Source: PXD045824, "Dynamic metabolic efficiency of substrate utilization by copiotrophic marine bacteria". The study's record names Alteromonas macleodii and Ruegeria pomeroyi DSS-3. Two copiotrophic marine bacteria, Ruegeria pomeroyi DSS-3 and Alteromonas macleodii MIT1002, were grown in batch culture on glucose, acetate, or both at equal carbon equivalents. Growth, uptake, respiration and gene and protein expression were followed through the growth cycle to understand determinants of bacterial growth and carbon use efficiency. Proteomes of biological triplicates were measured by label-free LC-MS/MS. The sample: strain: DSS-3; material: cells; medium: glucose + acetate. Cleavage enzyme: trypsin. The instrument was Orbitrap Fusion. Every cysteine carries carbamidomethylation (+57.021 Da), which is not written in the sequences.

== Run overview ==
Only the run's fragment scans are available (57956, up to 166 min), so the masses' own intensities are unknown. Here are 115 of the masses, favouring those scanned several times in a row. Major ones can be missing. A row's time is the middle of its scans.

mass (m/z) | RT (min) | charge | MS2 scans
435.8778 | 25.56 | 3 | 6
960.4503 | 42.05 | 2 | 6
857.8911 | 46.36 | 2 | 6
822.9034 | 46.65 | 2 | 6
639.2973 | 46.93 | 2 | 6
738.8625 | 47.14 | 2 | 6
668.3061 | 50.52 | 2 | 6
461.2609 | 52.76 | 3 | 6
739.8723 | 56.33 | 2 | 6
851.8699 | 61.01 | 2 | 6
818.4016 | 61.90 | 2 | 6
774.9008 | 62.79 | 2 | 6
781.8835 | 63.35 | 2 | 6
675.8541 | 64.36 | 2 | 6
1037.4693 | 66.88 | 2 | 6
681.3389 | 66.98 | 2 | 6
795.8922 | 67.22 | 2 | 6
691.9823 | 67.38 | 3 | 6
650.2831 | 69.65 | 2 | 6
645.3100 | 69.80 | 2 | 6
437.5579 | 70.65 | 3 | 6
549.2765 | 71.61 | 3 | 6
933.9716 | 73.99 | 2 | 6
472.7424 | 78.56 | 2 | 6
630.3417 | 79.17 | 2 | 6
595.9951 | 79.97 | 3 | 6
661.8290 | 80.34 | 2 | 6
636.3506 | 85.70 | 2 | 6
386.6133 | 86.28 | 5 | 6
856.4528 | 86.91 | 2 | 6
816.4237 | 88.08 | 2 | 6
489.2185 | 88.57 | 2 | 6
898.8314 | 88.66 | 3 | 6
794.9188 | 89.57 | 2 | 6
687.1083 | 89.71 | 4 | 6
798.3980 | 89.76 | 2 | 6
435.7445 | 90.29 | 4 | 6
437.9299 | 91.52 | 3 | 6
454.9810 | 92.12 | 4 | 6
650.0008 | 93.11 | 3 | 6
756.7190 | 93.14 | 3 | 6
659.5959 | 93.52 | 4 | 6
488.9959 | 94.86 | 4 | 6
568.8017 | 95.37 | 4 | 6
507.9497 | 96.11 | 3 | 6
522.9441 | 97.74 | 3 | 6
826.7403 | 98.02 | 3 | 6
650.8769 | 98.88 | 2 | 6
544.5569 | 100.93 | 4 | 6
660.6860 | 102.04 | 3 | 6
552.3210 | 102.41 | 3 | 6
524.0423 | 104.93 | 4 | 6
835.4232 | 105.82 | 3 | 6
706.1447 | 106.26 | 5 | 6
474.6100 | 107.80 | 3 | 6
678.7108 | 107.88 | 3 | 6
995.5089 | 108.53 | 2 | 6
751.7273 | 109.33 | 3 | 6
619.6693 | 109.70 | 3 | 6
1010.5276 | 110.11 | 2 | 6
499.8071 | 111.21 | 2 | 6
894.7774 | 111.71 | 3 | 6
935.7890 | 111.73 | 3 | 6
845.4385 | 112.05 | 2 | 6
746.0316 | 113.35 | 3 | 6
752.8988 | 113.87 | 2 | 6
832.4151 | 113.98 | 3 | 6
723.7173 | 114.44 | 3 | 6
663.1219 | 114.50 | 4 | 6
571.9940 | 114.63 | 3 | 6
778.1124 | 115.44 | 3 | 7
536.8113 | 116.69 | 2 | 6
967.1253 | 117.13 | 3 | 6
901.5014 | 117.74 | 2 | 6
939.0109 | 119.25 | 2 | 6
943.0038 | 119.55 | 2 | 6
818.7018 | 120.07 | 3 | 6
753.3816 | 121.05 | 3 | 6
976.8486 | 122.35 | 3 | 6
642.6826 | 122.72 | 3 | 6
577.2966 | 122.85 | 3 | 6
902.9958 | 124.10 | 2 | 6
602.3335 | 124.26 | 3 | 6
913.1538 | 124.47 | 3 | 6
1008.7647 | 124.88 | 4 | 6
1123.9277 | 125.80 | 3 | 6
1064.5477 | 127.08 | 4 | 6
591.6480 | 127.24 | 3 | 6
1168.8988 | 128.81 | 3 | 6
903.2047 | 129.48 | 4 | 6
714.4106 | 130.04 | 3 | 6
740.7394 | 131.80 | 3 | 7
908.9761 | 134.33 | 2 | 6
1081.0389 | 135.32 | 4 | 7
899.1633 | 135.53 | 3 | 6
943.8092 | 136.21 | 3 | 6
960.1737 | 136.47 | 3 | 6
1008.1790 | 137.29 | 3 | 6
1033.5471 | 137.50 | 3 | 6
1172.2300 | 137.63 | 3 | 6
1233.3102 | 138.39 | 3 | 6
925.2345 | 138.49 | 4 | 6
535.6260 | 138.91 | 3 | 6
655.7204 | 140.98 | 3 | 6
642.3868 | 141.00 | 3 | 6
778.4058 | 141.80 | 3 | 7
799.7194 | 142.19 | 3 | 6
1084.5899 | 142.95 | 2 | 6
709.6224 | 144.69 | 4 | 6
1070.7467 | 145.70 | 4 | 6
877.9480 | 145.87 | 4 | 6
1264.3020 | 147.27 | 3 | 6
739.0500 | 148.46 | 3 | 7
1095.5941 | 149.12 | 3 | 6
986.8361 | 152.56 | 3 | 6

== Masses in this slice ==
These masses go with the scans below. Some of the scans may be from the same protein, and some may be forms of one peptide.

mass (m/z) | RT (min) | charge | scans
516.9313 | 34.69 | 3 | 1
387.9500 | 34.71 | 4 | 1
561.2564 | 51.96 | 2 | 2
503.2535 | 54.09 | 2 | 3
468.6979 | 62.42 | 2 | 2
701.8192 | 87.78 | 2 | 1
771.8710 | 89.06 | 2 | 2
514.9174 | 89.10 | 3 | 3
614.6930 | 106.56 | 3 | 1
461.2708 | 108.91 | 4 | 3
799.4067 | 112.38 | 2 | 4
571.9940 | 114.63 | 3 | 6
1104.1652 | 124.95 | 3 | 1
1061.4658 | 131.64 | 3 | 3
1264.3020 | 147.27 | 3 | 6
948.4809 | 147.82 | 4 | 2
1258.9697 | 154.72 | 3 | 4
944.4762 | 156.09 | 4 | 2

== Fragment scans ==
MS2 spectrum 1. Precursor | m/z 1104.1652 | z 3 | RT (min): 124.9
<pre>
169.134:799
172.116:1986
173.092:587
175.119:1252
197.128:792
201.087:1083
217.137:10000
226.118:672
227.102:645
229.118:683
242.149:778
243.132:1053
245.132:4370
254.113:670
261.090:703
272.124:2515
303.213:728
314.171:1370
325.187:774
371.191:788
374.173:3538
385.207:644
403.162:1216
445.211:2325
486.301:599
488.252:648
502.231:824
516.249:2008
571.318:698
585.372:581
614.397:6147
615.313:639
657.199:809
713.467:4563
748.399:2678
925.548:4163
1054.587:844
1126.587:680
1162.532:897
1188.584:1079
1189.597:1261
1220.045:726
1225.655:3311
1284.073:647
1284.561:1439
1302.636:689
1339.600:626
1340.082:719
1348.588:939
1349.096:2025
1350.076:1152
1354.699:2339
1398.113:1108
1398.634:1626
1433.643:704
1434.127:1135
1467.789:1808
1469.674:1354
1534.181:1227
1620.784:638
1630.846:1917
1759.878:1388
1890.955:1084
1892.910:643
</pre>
Proposed sequence: MIEAAVEEDDDAMMEYLEGNEPDVPTLRK, 99%
Peak assignments: 169.134 -> int. VP-28, 173.092 -> int. EA-28, 197.128 -> int. VP, 201.087 -> int. EA, 217.137 -> a2, 227.102 -> int. EP, 229.118 -> int. VE, 242.149 -> int. AAV, 243.132 -> int. IE, 245.132 -> b2, 254.113 -> int. EAA-18, 261.090 -> int. ME, 272.124 -> int. EAA, 303.213 -> y2, 314.171 -> int. IEA, 371.191 -> int. EAAV, 374.173 -> b3, 385.207 -> int. IEAA, 445.211 -> b4, 488.252 -> a5, 516.249 -> b5, 614.397 -> y5, 615.313 -> b6, 713.467 -> y6, 925.548 -> y8, 1054.587 -> y9, 1225.655 -> y11, 1284.073 -> y22^2, 1340.082 -> y23-17^2, 1348.588 -> y23^2, 1349.096 -> y23^2 M+1, 1354.699 -> y12, 1398.113 -> y24^2, 1433.643 -> y25^2, 1467.789 -> y13, 1630.846 -> y14, 1759.878 -> y15

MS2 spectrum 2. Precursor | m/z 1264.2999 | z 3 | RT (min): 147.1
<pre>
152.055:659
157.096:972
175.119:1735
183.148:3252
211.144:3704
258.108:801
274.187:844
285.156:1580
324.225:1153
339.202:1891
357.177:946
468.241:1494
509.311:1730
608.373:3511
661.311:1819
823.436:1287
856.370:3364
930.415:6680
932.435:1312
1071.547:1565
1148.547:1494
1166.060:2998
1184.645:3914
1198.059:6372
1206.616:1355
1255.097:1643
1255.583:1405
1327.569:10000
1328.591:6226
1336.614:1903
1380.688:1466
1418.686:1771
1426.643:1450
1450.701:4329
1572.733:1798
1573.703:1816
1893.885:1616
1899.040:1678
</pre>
Proposed sequence: GVQPLLNAVIDYLPSPLDVVDYM(ox)GFKPGDEEEVR, 60%
Peak assignments: 157.096 -> b2, 175.119 -> y1, 274.187 -> y2, 285.156 -> b3, 324.225 -> int. PLL, 339.202 -> int. QPL, 509.311 -> int. PLLNA, 608.373 -> b6, 661.311 -> y5, 930.415 -> y8, 1166.060 -> y21-64^2, 1198.059 -> y21^2

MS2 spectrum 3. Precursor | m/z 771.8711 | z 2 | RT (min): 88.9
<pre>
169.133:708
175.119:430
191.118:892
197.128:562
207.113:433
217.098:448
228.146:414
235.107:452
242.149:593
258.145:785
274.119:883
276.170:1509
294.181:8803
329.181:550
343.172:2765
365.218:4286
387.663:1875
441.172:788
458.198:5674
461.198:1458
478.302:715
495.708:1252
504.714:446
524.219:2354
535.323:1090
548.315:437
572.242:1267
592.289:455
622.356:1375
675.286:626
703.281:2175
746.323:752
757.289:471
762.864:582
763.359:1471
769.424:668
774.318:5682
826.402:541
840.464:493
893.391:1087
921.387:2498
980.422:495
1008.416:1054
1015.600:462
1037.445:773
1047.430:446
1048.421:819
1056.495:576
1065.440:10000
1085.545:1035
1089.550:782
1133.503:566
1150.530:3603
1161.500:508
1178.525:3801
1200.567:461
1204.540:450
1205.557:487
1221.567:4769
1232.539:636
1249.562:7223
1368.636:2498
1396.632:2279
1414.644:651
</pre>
Proposed sequence: RADDNMAFSGLAFK, 99%
Peak assignments: 207.113 -> int. FS-28, 217.098 -> int. FS-18, 228.146 -> b2, 235.107 -> int. FS, 242.149 -> int. GLA, 258.145 -> int. SGL, 276.170 -> y2-18, 294.181 -> y2, 329.181 -> int. SGLA, 343.172 -> b3, 365.218 -> y3, 387.663 -> b7^2, 441.172 -> b4-17, 458.198 -> b4, 461.198 -> b8^2, 478.302 -> y4, 495.708 -> b9-18^2, 504.714 -> b9^2, 524.219 -> b10-18^2, 535.323 -> y5, 572.242 -> b5, 622.356 -> y6, 675.286 -> a6, 703.281 -> b6, 746.323 -> a7, 757.289 -> b7-17, 762.864 -> precursor-18^2, 763.359 -> precursor-17^2, 769.424 -> y7, 774.318 -> b7, 840.464 -> y8, 893.391 -> a8, 921.387 -> b8, 980.422 -> a9, 1008.416 -> b9, 1037.445 -> a10, 1047.430 -> b10-18, 1048.421 -> b10-17, 1065.440 -> b10, 1085.545 -> y10, 1150.530 -> a11, 1161.500 -> b11-17, 1178.525 -> b11, 1200.567 -> y11, 1221.567 -> a12, 1232.539 -> b12-17, 1249.562 -> b12, 1368.636 -> y13-18, 1396.632 -> b13

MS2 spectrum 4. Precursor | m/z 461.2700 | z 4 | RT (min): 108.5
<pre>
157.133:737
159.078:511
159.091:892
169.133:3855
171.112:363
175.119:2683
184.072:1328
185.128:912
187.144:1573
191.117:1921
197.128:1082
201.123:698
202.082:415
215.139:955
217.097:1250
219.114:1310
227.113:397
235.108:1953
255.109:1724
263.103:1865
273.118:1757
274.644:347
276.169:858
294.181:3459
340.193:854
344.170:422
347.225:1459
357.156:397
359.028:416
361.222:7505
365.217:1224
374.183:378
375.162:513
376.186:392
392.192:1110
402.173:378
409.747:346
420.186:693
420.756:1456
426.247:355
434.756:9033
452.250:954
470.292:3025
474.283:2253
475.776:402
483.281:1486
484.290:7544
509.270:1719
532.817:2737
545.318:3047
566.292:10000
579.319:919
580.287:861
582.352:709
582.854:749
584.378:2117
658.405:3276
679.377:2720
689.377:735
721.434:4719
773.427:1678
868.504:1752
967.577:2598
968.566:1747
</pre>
Proposed sequence: KGTLALHFVPVLGGSAFK, 99%
Peak assignments: 157.133 -> int. LA-28, 159.078 -> int. GT, 169.133 -> int. VP-28, 171.112 -> int. LG, 184.072 -> int. GGS-18, 185.128 -> int. LA, 187.144 -> int. TL-28, 191.117 -> int. AF-28, 197.128 -> int. VP, 202.082 -> int. GGS, 215.139 -> int. TL, 219.114 -> int. AF, 273.118 -> int. GGSA, 274.644 -> y6-18^2, 276.169 -> y2-18, 294.181 -> y2, 340.193 -> y7^2, 361.222 -> b7^2, 365.217 -> y3, 426.247 -> b8-17^2, 434.756 -> b8^2, 452.250 -> y4, 475.776 -> b9-17^2, 484.290 -> b9^2, 509.270 -> y5, 532.817 -> b10^2, 566.292 -> y6, 582.352 -> b11^2, 582.854 -> b11^2 M+1, 584.378 -> b6, 658.405 -> b13-18^2, 679.377 -> y7, 721.434 -> b7, 868.504 -> b8, 967.577 -> b9

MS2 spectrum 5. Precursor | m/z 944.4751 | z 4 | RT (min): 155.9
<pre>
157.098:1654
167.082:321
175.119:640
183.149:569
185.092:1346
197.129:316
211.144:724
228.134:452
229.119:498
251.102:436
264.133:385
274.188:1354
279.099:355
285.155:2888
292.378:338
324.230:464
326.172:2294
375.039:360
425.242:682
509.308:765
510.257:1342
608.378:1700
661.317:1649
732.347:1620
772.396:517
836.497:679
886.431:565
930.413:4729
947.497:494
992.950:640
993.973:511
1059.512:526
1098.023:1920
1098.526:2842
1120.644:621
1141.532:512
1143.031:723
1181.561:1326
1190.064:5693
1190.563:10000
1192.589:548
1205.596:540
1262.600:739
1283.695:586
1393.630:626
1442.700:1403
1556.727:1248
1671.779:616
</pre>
Proposed sequence: GVQPLLNAVIDYLPSPLDVVDYMGFKPGDEEEVR, 99%
Peak assignments: 157.098 -> b2, 167.082 -> int. PS-18, 175.119 -> y1, 183.149 -> int. PL-28, 185.092 -> int. PS, 211.144 -> int. PL, 228.134 -> int. VQ, 229.119 -> int. ID, 251.102 -> int. DY-28, 274.188 -> y2, 279.099 -> int. DY, 285.155 -> b3, 324.230 -> int. PLL, 326.172 -> int. PLD, 425.242 -> int. PLDV, 509.308 -> int. PLLNA, 510.257 -> int. PSPLD, 608.378 -> b6, 661.317 -> y5, 732.347 -> y19^3, 930.413 -> y8, 992.950 -> y17^2, 1098.023 -> y19^2, 1098.526 -> y19^2 M+1, 1120.644 -> b11, 1141.532 -> y20^2, 1181.561 -> y21-17^2, 1190.064 -> y21^2, 1190.563 -> y21^2 M+1, 1205.596 -> y10, 1262.600 -> y11, 1283.695 -> b12, 1393.630 -> y12, 1556.727 -> y13

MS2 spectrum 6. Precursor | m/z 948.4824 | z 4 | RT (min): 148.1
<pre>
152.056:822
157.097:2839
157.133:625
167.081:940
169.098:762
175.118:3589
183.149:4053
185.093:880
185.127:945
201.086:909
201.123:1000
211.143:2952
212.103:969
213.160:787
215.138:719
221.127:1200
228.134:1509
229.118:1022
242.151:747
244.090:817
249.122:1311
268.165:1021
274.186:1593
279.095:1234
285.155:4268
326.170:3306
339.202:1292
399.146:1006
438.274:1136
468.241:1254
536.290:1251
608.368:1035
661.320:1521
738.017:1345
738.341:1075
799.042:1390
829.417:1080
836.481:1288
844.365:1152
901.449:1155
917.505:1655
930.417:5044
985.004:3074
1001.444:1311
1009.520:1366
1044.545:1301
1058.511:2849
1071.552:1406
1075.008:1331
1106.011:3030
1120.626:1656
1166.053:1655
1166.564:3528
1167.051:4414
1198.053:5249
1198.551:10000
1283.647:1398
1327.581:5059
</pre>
Relative to scan 5, this peptide measures about 16.03 Da heavier. The peaks in common include that scan's b2, b3, b6, b11, y1, y2, y5 and y8. Moved by the same mass, divided by the ion's charge: scan 5's y21^2 to 1198.053.
Proposed sequence: GVQPLLNAVIDYLPSPLDVVDYM(ox)GFKPGDEEEVR, 90%
Peak assignments: 157.097 -> b2, 175.118 -> y1, 274.186 -> y2, 285.155 -> b3, 326.170 -> int. PLD, 339.202 -> int. QPL, 608.368 -> b6, 661.320 -> y5, 799.042 -> y21^3, 844.365 -> y14^2, 930.417 -> y8, 1058.511 -> y9, 1106.011 -> y19^2, 1120.626 -> b11, 1166.053 -> y21-64^2, 1166.564 -> y21-64^2 M+1, 1198.053 -> y21^2, 1198.551 -> y21^2 M+1

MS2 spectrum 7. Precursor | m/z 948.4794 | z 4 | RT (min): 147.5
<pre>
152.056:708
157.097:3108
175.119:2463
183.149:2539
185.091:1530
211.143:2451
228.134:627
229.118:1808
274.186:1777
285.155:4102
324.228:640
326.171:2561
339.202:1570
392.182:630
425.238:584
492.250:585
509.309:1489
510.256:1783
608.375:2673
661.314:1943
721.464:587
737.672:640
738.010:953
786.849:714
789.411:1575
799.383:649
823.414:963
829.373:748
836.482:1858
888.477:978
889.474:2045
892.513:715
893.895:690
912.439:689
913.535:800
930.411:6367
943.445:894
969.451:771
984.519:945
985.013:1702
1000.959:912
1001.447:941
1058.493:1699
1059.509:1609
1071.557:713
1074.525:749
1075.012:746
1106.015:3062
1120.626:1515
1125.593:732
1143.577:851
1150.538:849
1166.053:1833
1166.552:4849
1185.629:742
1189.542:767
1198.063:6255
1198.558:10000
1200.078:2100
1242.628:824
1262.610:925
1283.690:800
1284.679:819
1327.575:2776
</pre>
Same precursor as scan 6. Recurring here: that scan's b11, y1, y2, y5, y8, y9, y19^2 and y21^2.
Proposed sequence: GVQPLLNAVIDYLPSPLDVVDYM(ox)GFKPGDEEEVR, 99%
Peak assignments: 157.097 -> b2, 175.119 -> y1, 274.186 -> y2, 285.155 -> b3, 324.228 -> int. PLL, 326.171 -> int. PLD, 339.202 -> int. QPL, 392.182 -> int. IDY, 425.238 -> int. PLDV, 509.309 -> int. PLLNA, 510.256 -> int. PSPLD, 608.375 -> b6, 661.314 -> y5, 737.672 -> y19^3, 738.010 -> y19^3 M+1, 786.849 -> y13^2, 892.513 -> b9, 893.895 -> y15^2, 930.411 -> y8, 943.445 -> y16^2, 1000.959 -> y17^2, 1058.493 -> y9, 1106.015 -> y19^2, 1120.626 -> b11, 1166.053 -> y21-64^2, 1166.552 -> y21-64^2 M+1, 1189.542 -> y21-17^2, 1198.063 -> y21^2, 1198.558 -> y21^2 M+1, 1262.610 -> y11, 1283.690 -> b12

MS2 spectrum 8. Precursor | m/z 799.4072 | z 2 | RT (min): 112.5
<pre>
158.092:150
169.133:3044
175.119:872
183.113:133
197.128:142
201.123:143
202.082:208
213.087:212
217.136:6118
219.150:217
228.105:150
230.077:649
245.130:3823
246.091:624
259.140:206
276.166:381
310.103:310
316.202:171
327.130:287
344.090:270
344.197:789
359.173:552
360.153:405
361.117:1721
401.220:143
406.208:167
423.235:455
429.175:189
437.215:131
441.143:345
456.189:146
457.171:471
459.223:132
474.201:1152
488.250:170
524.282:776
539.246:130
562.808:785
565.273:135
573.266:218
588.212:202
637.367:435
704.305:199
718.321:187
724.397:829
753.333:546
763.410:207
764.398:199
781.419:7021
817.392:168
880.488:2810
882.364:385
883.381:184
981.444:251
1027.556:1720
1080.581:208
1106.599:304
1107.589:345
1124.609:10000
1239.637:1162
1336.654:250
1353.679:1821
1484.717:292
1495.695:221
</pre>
Proposed sequence: IMNDPFVGSLTFTR, 99%
Peak assignments: 158.092 -> y1-17, 175.119 -> y1, 183.113 -> int. SL-18, 201.123 -> int. SL, 202.082 -> int. ND-28, 213.087 -> int. DP, 217.136 -> a2, 230.077 -> int. ND, 245.130 -> b2, 246.091 -> int. MN, 259.140 -> y2-17, 276.166 -> y2, 327.130 -> int. NDP, 344.197 -> int. PFV, 359.173 -> b3, 360.153 -> int. DPF, 361.117 -> int. MND, 401.220 -> int. PFVG, 406.208 -> y3-17, 423.235 -> y3, 456.189 -> b4-18, 457.171 -> b4-17, 459.223 -> int. DPFV, 474.201 -> b4, 488.250 -> int. PFVGS, 524.282 -> y4, 562.808 -> y10^2, 637.367 -> y5, 718.321 -> b6, 724.397 -> y6, 763.410 -> y7-18, 764.398 -> y7-17, 781.419 -> y7, 817.392 -> b7, 880.488 -> y8, 1027.556 -> y9, 1106.599 -> y10-18, 1107.589 -> y10-17, 1124.609 -> y10, 1239.637 -> y11, 1336.654 -> y12-17, 1353.679 -> y12, 1484.717 -> y13

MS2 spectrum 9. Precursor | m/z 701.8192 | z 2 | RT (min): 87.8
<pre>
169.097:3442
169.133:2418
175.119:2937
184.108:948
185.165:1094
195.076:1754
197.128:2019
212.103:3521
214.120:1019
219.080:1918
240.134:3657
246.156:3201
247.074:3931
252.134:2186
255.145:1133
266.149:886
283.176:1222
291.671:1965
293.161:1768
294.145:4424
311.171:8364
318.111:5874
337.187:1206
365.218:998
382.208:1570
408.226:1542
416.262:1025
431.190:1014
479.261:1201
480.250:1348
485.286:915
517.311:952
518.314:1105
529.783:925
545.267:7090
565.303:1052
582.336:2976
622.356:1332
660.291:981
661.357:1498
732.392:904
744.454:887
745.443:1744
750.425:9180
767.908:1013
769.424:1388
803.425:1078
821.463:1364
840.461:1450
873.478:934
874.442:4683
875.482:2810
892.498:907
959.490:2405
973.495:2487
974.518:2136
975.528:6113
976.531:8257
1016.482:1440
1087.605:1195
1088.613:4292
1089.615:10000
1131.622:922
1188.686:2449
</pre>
Compared with scan 3, this peptide measures about 140.10 Da lighter. Shared peaks include scan 3's y3, y6, y7 and y8.
Proposed sequence: ADDNM(ox)AFSGLAFK, 90%
Peak assignments: 365.218 -> y3, 622.356 -> y6, 769.424 -> y7, 840.461 -> y8

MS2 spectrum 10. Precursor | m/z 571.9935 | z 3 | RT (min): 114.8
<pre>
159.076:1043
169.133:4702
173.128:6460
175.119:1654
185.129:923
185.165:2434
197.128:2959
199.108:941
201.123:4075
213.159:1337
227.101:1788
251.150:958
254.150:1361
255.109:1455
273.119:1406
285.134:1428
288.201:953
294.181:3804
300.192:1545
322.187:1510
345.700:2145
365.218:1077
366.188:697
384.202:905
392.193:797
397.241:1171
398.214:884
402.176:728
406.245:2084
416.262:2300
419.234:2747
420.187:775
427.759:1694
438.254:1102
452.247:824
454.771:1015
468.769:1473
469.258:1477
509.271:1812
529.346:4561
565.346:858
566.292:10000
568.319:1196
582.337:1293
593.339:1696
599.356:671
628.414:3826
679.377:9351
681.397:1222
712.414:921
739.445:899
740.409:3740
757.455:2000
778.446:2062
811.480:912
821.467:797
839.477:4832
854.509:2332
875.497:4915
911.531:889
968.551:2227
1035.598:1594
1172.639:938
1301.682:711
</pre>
Compared with scan 4, the neutral mass is about 128.09 Da lighter. Recurring here: scan 4's y2, y3, y4, y5, y6 and y7. Moved by the same mass, divided by the ion's charge: that scan's b7 to 593.339 (b6 here), b8 to 740.409 (b7 here), b9 to 839.477 (b8 here), b10^2 to 468.769 (b9^2 here).
Proposed sequence: GTLALHFVPVLGGSAFK, 99%
Peak assignments: 159.076 -> b2, 254.150 -> b3-18, 273.119 -> int. GGSA, 294.181 -> y2, 322.187 -> int. ALH, 365.218 -> y3, 384.202 -> int. HFV, 438.254 -> y9^2, 452.247 -> y4, 468.769 -> b9^2, 469.258 -> int. ALHF, 509.271 -> y5, 565.346 -> a6, 566.292 -> y6, 593.339 -> b6, 679.377 -> y7, 712.414 -> a7, 740.409 -> b7, 778.446 -> y8, 811.480 -> a8, 821.467 -> b8-18, 839.477 -> b8, 875.497 -> y9, 1035.598 -> b10

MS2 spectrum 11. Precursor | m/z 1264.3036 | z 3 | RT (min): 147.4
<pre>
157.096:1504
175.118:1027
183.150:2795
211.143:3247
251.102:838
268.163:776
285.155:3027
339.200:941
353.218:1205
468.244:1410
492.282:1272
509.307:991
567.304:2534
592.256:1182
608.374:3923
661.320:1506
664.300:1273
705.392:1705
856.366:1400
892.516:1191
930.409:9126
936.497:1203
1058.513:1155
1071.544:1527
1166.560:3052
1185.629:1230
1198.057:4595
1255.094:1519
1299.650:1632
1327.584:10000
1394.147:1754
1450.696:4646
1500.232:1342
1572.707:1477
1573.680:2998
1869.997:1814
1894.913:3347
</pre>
The same neutral mass as scan 7, in a different charge state and at about the same time. The peaks in common include scan 7's b3, b6, b9, y1, y5, y8, y9 and y21^2.
Proposed sequence: GVQPLLNAVIDYLPSPLDVVDYM(ox)GFKPGDEEEVR, 90%
Peak assignments: 157.096 -> b2, 175.118 -> y1, 285.155 -> b3, 339.200 -> int. QPL, 509.307 -> int. PLLNA, 608.374 -> b6, 661.320 -> y5, 705.392 -> b7-17, 892.516 -> b9, 930.409 -> y8, 1058.513 -> y9, 1198.057 -> y21^2, 1572.707 -> y13

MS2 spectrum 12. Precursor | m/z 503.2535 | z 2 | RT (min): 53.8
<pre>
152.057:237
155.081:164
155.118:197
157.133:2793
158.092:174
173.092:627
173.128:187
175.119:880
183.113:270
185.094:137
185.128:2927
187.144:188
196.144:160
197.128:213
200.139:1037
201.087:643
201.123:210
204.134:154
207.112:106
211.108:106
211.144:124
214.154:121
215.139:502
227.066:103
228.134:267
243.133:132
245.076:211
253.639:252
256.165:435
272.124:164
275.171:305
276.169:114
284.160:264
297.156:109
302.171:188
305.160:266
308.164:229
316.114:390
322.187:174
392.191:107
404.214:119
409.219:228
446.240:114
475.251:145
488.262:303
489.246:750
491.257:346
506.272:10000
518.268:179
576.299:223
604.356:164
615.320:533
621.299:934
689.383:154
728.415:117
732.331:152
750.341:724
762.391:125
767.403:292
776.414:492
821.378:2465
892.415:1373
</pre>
Proposed sequence: LAAEDPSFR, 99%
Peak assignments: 157.133 -> a2, 158.092 -> y1-17, 173.092 -> int. AE-28, 175.119 -> y1, 185.128 -> b2, 201.087 -> int. AE, 227.066 -> int. ED-18, 245.076 -> int. ED, 253.639 -> y4^2, 256.165 -> b3, 272.124 -> int. AAE, 305.160 -> y2-17, 316.114 -> int. AED, 322.187 -> y2, 392.191 -> y3-17, 409.219 -> y3, 488.262 -> y4-18, 489.246 -> y4-17, 506.272 -> y4, 621.299 -> y5, 732.331 -> y6-18, 750.341 -> y6, 821.378 -> y7, 892.415 -> y8
Further peaks fit a co-eluting peptide: NLSLTAEAGK, charge 2, m/z 502.27; its peaks: 204.134 -> y2, 228.134 -> b2, 275.171 -> y3, 404.214 -> y4, 475.251 -> y5, 576.299 -> y6, 689.383 -> y7, 776.414 -> y8

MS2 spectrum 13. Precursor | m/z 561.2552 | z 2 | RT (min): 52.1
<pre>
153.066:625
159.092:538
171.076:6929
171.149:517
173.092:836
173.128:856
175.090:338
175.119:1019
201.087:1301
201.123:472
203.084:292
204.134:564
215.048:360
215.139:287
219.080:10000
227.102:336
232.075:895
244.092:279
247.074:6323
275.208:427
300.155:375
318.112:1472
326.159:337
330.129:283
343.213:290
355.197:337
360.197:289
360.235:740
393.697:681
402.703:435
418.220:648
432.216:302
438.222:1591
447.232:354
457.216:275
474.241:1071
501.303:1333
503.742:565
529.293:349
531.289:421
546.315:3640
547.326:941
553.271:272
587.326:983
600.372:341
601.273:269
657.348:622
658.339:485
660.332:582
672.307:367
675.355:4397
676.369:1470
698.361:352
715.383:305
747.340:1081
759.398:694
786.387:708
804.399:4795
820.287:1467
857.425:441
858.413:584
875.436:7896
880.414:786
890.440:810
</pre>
Proposed sequence: DMAEEWRGK, 99%
Peak assignments: 159.092 -> Imm-W, 173.092 -> int. AE-28, 175.090 -> int. MA-28, 201.087 -> int. AE, 203.084 -> int. MA, 204.134 -> y2, 219.080 -> a2, 247.074 -> b2, 318.112 -> b3, 330.129 -> int. AEE, 360.235 -> y3, 393.697 -> y6-18^2, 402.703 -> y6^2, 438.222 -> y7^2, 503.742 -> y8^2, 529.293 -> y4-17, 546.315 -> y4, 601.273 -> int. EEWR, 657.348 -> y5-18, 675.355 -> y5, 786.387 -> y6-18, 804.399 -> y6, 857.425 -> y7-18, 858.413 -> y7-17, 875.436 -> y7
Further peaks fit a co-eluting peptide: ACMVEVAGER, charge 2, m/z 561.26; its peaks: 175.119 -> y1, 232.075 -> b2, 432.216 -> y4, 531.289 -> y5, 660.332 -> y6, 759.398 -> y7, 890.440 -> y8

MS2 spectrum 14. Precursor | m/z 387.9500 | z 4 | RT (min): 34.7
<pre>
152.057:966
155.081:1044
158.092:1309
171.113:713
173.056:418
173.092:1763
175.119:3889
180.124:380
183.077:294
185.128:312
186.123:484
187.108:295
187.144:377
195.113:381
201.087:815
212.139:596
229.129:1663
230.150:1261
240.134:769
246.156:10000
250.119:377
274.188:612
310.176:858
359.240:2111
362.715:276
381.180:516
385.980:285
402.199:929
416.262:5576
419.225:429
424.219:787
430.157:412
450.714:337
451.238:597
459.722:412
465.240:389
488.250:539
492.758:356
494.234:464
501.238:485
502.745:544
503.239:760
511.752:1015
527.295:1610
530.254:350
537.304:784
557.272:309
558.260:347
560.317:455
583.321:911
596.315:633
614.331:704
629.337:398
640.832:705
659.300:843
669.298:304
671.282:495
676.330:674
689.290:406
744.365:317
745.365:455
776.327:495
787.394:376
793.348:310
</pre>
Proposed sequence: TKGDQEKMSQGLAR, 99%
Peak assignments: 158.092 -> y1-17, 171.113 -> int. GL, 173.056 -> int. GD, 175.119 -> y1, 180.124 -> y3^2, 185.128 -> int. LA, 186.123 -> int. KG, 212.139 -> b2-18, 229.129 -> y2-17, 230.150 -> b2, 246.156 -> y2, 359.240 -> y3, 402.199 -> b4, 416.262 -> y4, 430.157 -> int. GDQE, 450.714 -> b8-18^2, 459.722 -> b8^2, 494.234 -> b9-18^2, 503.239 -> b9^2, 527.295 -> y5-17, 530.254 -> b5, 558.260 -> b10-18^2, 614.331 -> y6-17, 659.300 -> b6, 745.365 -> y7-17, 787.394 -> b7

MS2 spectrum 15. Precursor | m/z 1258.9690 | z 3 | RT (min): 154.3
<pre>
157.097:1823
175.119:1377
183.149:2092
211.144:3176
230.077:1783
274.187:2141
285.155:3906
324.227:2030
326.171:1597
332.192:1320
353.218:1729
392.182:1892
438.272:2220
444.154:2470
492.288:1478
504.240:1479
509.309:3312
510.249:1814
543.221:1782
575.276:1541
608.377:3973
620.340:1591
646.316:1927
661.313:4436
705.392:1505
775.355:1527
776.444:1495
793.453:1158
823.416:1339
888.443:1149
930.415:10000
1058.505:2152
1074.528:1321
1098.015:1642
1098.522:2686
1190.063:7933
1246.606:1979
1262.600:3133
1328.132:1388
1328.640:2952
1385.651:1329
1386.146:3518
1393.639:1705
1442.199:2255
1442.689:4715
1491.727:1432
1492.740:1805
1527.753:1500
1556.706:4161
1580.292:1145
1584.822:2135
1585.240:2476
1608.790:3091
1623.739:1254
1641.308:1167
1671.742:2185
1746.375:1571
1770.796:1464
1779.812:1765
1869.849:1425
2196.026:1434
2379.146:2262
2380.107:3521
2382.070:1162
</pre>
Same neutral mass as scan 5, at another charge, but 2 min earlier. Shared peaks include scan 5's y2, y5, y8, y11, y12, y13, y19^2 and y21^2.
Proposed sequence: GVQPLLNAVIDYLPSPLDVVDYMGFKPGDEEEVR, 99%
Peak assignments: 157.097 -> b2, 175.119 -> y1, 183.149 -> int. PL-28, 211.144 -> int. PL, 274.187 -> y2, 285.155 -> b3, 324.227 -> int. PLL, 326.171 -> int. PLD, 392.182 -> int. IDY, 438.272 -> int. VQPL, 509.309 -> int. PLLNA, 608.377 -> b6, 661.313 -> y5, 705.392 -> b7-17, 793.453 -> b8, 930.415 -> y8, 1058.505 -> y9, 1098.015 -> y19^2, 1098.522 -> y19^2 M+1, 1190.063 -> y21^2, 1246.606 -> y22^2, 1262.600 -> y11, 1328.132 -> y23^2, 1328.640 -> y23^2 M+1, 1385.651 -> y24^2, 1386.146 -> y24^2 M+1, 1393.639 -> y12, 1442.199 -> y25^2, 1442.689 -> y25^2 M+1, 1491.727 -> y26^2, 1556.706 -> y13, 1671.742 -> y14, 1770.796 -> y15, 1869.849 -> y16

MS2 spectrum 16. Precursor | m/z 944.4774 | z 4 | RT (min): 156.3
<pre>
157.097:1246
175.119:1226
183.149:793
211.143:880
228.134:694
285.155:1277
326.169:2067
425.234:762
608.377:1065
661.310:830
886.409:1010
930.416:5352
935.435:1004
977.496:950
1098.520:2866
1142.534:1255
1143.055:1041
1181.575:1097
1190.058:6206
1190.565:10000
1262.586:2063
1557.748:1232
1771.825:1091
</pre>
Same neutral mass as scan 15, at another charge, but 2 min later. Shared peaks include scan 15's b2, b3, b6, y1, y5, y8, y11 and y21^2.
Proposed sequence: GVQPLLNAVIDYLPSPLDVVDYMGFKPGDEEEVR, 90%
Peak assignments: 157.097 -> b2, 175.119 -> y1, 183.149 -> int. PL-28, 211.143 -> int. PL, 228.134 -> int. VQ, 285.155 -> b3, 326.169 -> int. PLD, 608.377 -> b6, 661.310 -> y5, 930.416 -> y8, 935.435 -> y16^2, 1190.058 -> y21^2, 1190.565 -> y21^2 M+1, 1262.586 -> y11

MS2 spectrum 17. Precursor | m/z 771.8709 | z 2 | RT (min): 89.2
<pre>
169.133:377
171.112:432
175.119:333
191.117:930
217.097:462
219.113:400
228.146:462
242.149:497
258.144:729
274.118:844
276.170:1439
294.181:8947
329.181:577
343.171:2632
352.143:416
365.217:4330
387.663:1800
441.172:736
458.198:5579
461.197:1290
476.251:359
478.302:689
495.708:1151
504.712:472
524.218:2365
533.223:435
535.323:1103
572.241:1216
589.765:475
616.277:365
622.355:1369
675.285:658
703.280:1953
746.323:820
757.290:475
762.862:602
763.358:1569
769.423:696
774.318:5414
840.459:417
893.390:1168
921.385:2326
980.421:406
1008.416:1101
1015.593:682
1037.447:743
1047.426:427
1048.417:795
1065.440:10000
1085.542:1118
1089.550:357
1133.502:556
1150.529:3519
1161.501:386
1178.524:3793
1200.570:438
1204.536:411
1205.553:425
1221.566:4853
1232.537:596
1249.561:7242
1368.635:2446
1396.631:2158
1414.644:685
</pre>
The same precursor as scan 3 and at about the same time. The peaks in common include that scan's y3, y4, y5, y6, y7, y8, y10 and y11.
Proposed sequence: RADDNMAFSGLAFK, 99%
Peak assignments: 171.112 -> int. GL, 191.117 -> int. AF-28, 219.113 -> int. AF, 228.146 -> b2, 242.149 -> int. GLA, 258.144 -> int. SGL, 276.170 -> y2-18, 294.181 -> y2, 329.181 -> int. SGLA, 343.171 -> b3, 365.217 -> y3, 387.663 -> b7^2, 441.172 -> b4-17, 458.198 -> b4, 461.197 -> b8^2, 478.302 -> y4, 495.708 -> b9-18^2, 504.712 -> b9^2, 524.218 -> b10-18^2, 533.223 -> b10^2, 535.323 -> y5, 572.241 -> b5, 589.765 -> b11^2, 616.277 -> b12-18^2, 622.355 -> y6, 675.285 -> a6, 703.280 -> b6, 746.323 -> a7, 757.290 -> b7-17, 762.862 -> precursor-18^2, 763.358 -> precursor-17^2, 769.423 -> y7, 774.318 -> b7, 840.459 -> y8, 893.390 -> a8, 921.385 -> b8, 980.421 -> a9, 1008.416 -> b9, 1037.447 -> a10, 1047.426 -> b10-18, 1048.417 -> b10-17, 1065.440 -> b10, 1085.542 -> y10, 1150.529 -> a11, 1161.501 -> b11-17, 1178.524 -> b11, 1200.570 -> y11, 1221.566 -> a12, 1232.537 -> b12-17, 1249.561 -> b12, 1368.635 -> a13, 1396.631 -> b13

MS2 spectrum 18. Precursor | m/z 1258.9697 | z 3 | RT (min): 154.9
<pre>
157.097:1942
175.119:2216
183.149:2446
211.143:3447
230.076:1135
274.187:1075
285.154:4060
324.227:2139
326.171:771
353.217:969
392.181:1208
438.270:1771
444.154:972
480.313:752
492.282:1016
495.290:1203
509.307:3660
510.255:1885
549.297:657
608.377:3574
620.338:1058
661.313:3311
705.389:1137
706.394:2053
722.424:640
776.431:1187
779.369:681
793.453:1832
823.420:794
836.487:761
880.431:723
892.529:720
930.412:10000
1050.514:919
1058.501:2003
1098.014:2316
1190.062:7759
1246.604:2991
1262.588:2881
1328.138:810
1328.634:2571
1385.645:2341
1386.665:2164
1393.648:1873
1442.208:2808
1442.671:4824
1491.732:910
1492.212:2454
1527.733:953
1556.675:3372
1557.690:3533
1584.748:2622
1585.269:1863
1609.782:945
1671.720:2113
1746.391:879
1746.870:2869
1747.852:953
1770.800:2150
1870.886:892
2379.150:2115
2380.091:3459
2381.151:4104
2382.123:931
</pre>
The same precursor as scan 15. Shared peaks include that scan's y15, y19^2, y21^2, y22^2, y23^2, y24^2, y25^2 and y26^2.
Proposed sequence: GVQPLLNAVIDYLPSPLDVVDYMGFKPGDEEEVR, 99%
Peak assignments: 157.097 -> b2, 175.119 -> y1, 183.149 -> int. PL-28, 211.143 -> int. PL, 274.187 -> y2, 285.154 -> b3, 324.227 -> int. PLL, 326.171 -> int. PLD, 392.181 -> int. IDY, 438.270 -> int. VQPL, 495.290 -> b5, 509.307 -> int. PLLNA, 510.255 -> int. PSPLD, 608.377 -> b6, 661.313 -> y5, 705.389 -> b7-17, 722.424 -> b7, 776.431 -> b8-17, 793.453 -> b8, 892.529 -> b9, 930.412 -> y8, 1058.501 -> y9, 1098.014 -> y19^2, 1190.062 -> y21^2, 1246.604 -> y22^2, 1262.588 -> y11, 1328.138 -> y23^2, 1385.645 -> y24^2, 1393.648 -> y12, 1442.208 -> y25^2, 1491.732 -> y26^2, 1556.675 -> y13, 1557.690 -> y13 M+1, 1671.720 -> y14, 1770.800 -> y15, 2379.150 -> y21

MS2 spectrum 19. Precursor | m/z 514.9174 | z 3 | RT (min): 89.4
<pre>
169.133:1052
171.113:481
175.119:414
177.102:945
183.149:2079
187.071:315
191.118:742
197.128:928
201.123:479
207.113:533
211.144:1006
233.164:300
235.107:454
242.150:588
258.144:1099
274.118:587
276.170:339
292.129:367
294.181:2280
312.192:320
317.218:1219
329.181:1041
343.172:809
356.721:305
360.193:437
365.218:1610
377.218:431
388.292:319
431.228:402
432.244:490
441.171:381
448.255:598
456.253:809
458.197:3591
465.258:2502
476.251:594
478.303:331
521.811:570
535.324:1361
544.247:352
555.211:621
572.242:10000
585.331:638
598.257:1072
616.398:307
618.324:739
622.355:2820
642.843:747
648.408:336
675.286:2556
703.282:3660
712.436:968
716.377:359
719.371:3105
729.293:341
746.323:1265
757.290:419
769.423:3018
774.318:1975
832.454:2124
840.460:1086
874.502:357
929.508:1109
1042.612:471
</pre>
The same neutral mass as scan 3, in a different charge state and at about the same time. The peaks in common include that scan's b7, y2, y3, y4, y5, y6, y7 and y8.
Proposed sequence: RADDNMAFSGLAFK, 99%
Peak assignments: 171.113 -> int. GL, 187.071 -> int. AD, 207.113 -> int. FS-28, 235.107 -> int. FS, 242.150 -> int. GLA, 258.144 -> int. SGL, 274.118 -> int. FSG-18, 276.170 -> y2-18, 292.129 -> int. FSG, 294.181 -> y2, 329.181 -> int. SGLA, 343.172 -> b3, 365.218 -> y3, 441.171 -> b4-17, 458.197 -> b4, 478.303 -> y4, 535.324 -> y5, 544.247 -> a5, 555.211 -> b5-17, 572.242 -> b5, 622.355 -> y6, 675.286 -> a6, 703.282 -> b6, 746.323 -> a7, 757.290 -> b7-17, 769.423 -> y7, 774.318 -> b7, 840.460 -> y8

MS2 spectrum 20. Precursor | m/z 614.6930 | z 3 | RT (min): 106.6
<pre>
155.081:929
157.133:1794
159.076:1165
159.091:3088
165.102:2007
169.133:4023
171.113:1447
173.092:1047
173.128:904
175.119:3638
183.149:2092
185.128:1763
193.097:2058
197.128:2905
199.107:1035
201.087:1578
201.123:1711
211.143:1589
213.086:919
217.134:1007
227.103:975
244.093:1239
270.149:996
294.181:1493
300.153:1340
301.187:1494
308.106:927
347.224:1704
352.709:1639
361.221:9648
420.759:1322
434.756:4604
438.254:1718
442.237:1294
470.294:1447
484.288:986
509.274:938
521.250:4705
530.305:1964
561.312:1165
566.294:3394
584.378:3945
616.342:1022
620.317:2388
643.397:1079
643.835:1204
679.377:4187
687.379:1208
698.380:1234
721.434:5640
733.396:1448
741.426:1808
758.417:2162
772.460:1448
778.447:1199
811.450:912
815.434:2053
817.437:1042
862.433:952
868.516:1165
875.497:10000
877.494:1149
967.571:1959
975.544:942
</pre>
Same neutral mass as scan 4, at another charge, but 2 min earlier. Recurring here: scan 4's b8, b8^2, b9, b9^2, y2, y5, y6 and y7.
Proposed sequence: KGTLALHFVPVLGGSAFK, 99%
Peak assignments: 157.133 -> int. LA-28, 159.076 -> int. GT, 169.133 -> int. VP-28, 171.113 -> int. LG, 185.128 -> int. LA, 197.128 -> int. VP, 270.149 -> b3-17, 294.181 -> y2, 352.709 -> b7-17^2, 361.221 -> b7^2, 434.756 -> b8^2, 438.254 -> y9^2, 484.288 -> b9^2, 509.274 -> y5, 566.294 -> y6, 584.378 -> b6, 679.377 -> y7, 721.434 -> b7, 778.447 -> y8, 868.516 -> b8, 875.497 -> y9, 967.571 -> b9

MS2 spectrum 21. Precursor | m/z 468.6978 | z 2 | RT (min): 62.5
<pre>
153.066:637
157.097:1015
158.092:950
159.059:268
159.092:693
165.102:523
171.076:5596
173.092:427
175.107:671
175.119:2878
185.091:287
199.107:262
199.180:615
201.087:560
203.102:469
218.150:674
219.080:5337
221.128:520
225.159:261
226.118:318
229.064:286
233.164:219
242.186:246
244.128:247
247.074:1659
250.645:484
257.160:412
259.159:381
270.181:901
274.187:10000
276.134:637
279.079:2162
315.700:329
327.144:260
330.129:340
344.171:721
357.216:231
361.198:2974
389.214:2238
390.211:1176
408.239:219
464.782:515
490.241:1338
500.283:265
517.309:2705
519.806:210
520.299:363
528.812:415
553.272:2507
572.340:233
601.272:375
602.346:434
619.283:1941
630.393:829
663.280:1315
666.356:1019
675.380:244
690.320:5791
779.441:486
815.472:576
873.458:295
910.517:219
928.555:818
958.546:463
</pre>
Against scan 13, the neutral mass is about 185.11 Da lighter. The peaks in common include that scan's b2. Shifted by that mass: scan 13's y3 to 175.119 (y1 here), y4 to 361.198 (y2 here), y5 to 490.241 (y3 here), y6 to 619.283 (y4 here), y7 to 690.320 (y5 here).
Proposed sequence: DMAEEWR, 99%
Peak assignments: 158.092 -> y1-17, 159.092 -> Imm-W, 175.119 -> y1, 219.080 -> a2, 229.064 -> b2-18, 247.074 -> b2, 330.129 -> int. AEE, 344.171 -> y2-17, 361.198 -> y2, 490.241 -> y3, 601.272 -> y4-18, 619.283 -> y4, 690.320 -> y5
Further peaks fit a co-eluting peptide: GVLIYGTGR, charge 2, m/z 468.27; its peaks: 157.097 -> b2, 270.181 -> b3, 390.211 -> y4, 553.272 -> y5, 666.356 -> y6, 779.441 -> y7

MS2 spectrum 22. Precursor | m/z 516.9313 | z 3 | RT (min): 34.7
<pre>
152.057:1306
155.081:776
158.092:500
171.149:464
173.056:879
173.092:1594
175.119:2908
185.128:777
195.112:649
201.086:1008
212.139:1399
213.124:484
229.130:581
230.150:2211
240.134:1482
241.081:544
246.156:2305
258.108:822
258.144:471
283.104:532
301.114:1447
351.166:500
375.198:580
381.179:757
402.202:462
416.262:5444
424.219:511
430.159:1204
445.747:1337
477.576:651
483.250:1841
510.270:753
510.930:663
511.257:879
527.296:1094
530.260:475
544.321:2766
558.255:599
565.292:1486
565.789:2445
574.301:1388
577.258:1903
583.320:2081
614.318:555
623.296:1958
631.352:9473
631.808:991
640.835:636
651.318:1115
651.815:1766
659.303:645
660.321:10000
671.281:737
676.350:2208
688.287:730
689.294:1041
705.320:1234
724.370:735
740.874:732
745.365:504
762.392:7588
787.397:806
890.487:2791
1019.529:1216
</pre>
Same neutral mass as scan 14, in a different charge state and at about the same time. The peaks in common include that scan's b2, b4, b5, b6, b7, y1, y2 and y4.
Proposed sequence: TKGDQEKMSQGLAR, 99%
Peak assignments: 158.092 -> y1-17, 173.056 -> int. GD, 175.119 -> y1, 185.128 -> int. LA, 212.139 -> b2-18, 213.124 -> b2-17, 229.130 -> y2-17, 230.150 -> b2, 240.134 -> int. EK-18, 246.156 -> y2, 258.108 -> int. QE, 258.144 -> int. EK, 301.114 -> int. GDQ, 402.202 -> b4, 416.262 -> y4, 430.159 -> int. GDQE, 445.747 -> y8^2, 483.250 -> y13^3, 510.270 -> y9^2, 510.930 -> precursor-18^3, 511.257 -> precursor-17^3, 527.296 -> y5-17, 530.260 -> b5, 544.321 -> y5, 558.255 -> b10-18^2, 565.292 -> y10-18^2, 565.789 -> y10-17^2, 574.301 -> y10^2, 623.296 -> y11-17^2, 631.352 -> y6, 631.808 -> y11^2, 651.318 -> y12-18^2, 651.815 -> y12-17^2, 659.303 -> b6, 660.321 -> y12^2, 724.370 -> y13^2, 745.365 -> y7-17, 762.392 -> y7, 787.397 -> b7, 890.487 -> y8, 1019.529 -> y9

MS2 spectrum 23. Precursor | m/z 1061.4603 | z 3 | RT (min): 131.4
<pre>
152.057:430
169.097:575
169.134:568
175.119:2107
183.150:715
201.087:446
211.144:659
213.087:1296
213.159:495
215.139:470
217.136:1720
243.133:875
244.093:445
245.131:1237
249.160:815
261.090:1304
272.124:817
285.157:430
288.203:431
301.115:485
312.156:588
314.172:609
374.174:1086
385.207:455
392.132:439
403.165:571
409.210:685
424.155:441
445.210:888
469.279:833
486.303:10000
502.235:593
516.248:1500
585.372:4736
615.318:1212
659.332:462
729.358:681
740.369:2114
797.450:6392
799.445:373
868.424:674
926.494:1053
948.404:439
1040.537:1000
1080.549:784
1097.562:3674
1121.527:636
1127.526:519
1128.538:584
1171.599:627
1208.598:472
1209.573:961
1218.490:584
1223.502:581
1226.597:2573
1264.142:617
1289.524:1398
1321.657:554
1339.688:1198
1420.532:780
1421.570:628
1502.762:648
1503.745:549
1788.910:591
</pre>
Compared with scan 1, this peptide measures about 128.11 Da lighter. The peaks in common include scan 1's b2, b3, b4, b5 and b6. Shifted by that mass: that scan's y8 to 797.450 (y7 here), y9 to 926.494 (y8 here), y11 to 1097.562 (y10 here), y12 to 1226.597 (y11 here), y13 to 1339.688 (y12 here).
Proposed sequence: MIEAAVEEDDDAMMEYLEGNEPDVPTLR, 90%
Peak assignments: 175.119 -> y1, 201.087 -> int. EA, 213.087 -> int. PD, 215.139 -> int. TL, 217.136 -> a2, 243.133 -> int. IE, 244.093 -> int. NE, 245.131 -> b2, 261.090 -> int. ME, 272.124 -> int. EAA, 288.203 -> y2, 301.115 -> int. EGN, 312.156 -> int. PDV, 314.172 -> int. IEA, 374.174 -> b3, 385.207 -> int. IEAA, 392.132 -> int. MME, 409.210 -> int. PDVP, 424.155 -> int. MEY, 445.210 -> b4, 469.279 -> y4-17, 486.303 -> y4, 516.248 -> b5, 585.372 -> y5, 615.318 -> b6, 797.450 -> y7, 926.494 -> y8, 1040.537 -> y9, 1097.562 -> y10, 1208.598 -> y11-18, 1209.573 -> y11-17, 1218.490 -> b11, 1226.597 -> y11, 1289.524 -> b12, 1321.657 -> y12-18, 1339.688 -> y12, 1502.762 -> y13

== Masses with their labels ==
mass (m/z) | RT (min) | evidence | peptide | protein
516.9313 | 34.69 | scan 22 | TKGDQEKMSQGLAR | fusA
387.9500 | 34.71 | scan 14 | TKGDQEKMSQGLAR | fusA
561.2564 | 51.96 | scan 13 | DMAEEWRGK | fusA
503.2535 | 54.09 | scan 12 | LAAEDPSFR | fusA
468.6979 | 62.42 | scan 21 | DMAEEWR | fusA
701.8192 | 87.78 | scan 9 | ADDNM(ox)AFSGLAFK | fusA
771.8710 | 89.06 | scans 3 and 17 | RADDNMAFSGLAFK | fusA
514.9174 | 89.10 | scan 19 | RADDNMAFSGLAFK | fusA
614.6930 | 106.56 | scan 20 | KGTLALHFVPVLGGSAFK | fusA
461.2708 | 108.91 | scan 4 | KGTLALHFVPVLGGSAFK | fusA
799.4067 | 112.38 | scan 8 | IMNDPFVGSLTFTR | fusA
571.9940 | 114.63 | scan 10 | GTLALHFVPVLGGSAFK | fusA
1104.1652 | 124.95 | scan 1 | MIEAAVEEDDDAMMEYLEGNEPDVPTLRK | fusA
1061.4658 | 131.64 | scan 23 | MIEAAVEEDDDAMMEYLEGNEPDVPTLR | fusA
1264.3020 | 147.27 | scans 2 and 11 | GVQPLLNAVIDYLPSPLDVVDYM(ox)GFKPGDEEEVR | fusA
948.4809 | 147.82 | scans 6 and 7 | GVQPLLNAVIDYLPSPLDVVDYM(ox)GFKPGDEEEVR | fusA
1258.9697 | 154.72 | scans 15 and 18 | GVQPLLNAVIDYLPSPLDVVDYMGFKPGDEEEVR | fusA
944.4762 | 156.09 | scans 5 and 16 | GVQPLLNAVIDYLPSPLDVVDYMGFKPGDEEEVR | fusA

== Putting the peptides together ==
- Scans 1, 3, 4, 5, 6, 7, 8, 9, 10, 11, 12, 13, 14, 15, 16, 17, 18, 19, 20, 21, 22 and 23: 12 peptides of Elongation factor G (fusA, Q5LMR4). These scans cover residues 217-254, 258-275, 278-311, 316-343 and 430-452 of its 705 residues. Scan 2 may belong here too.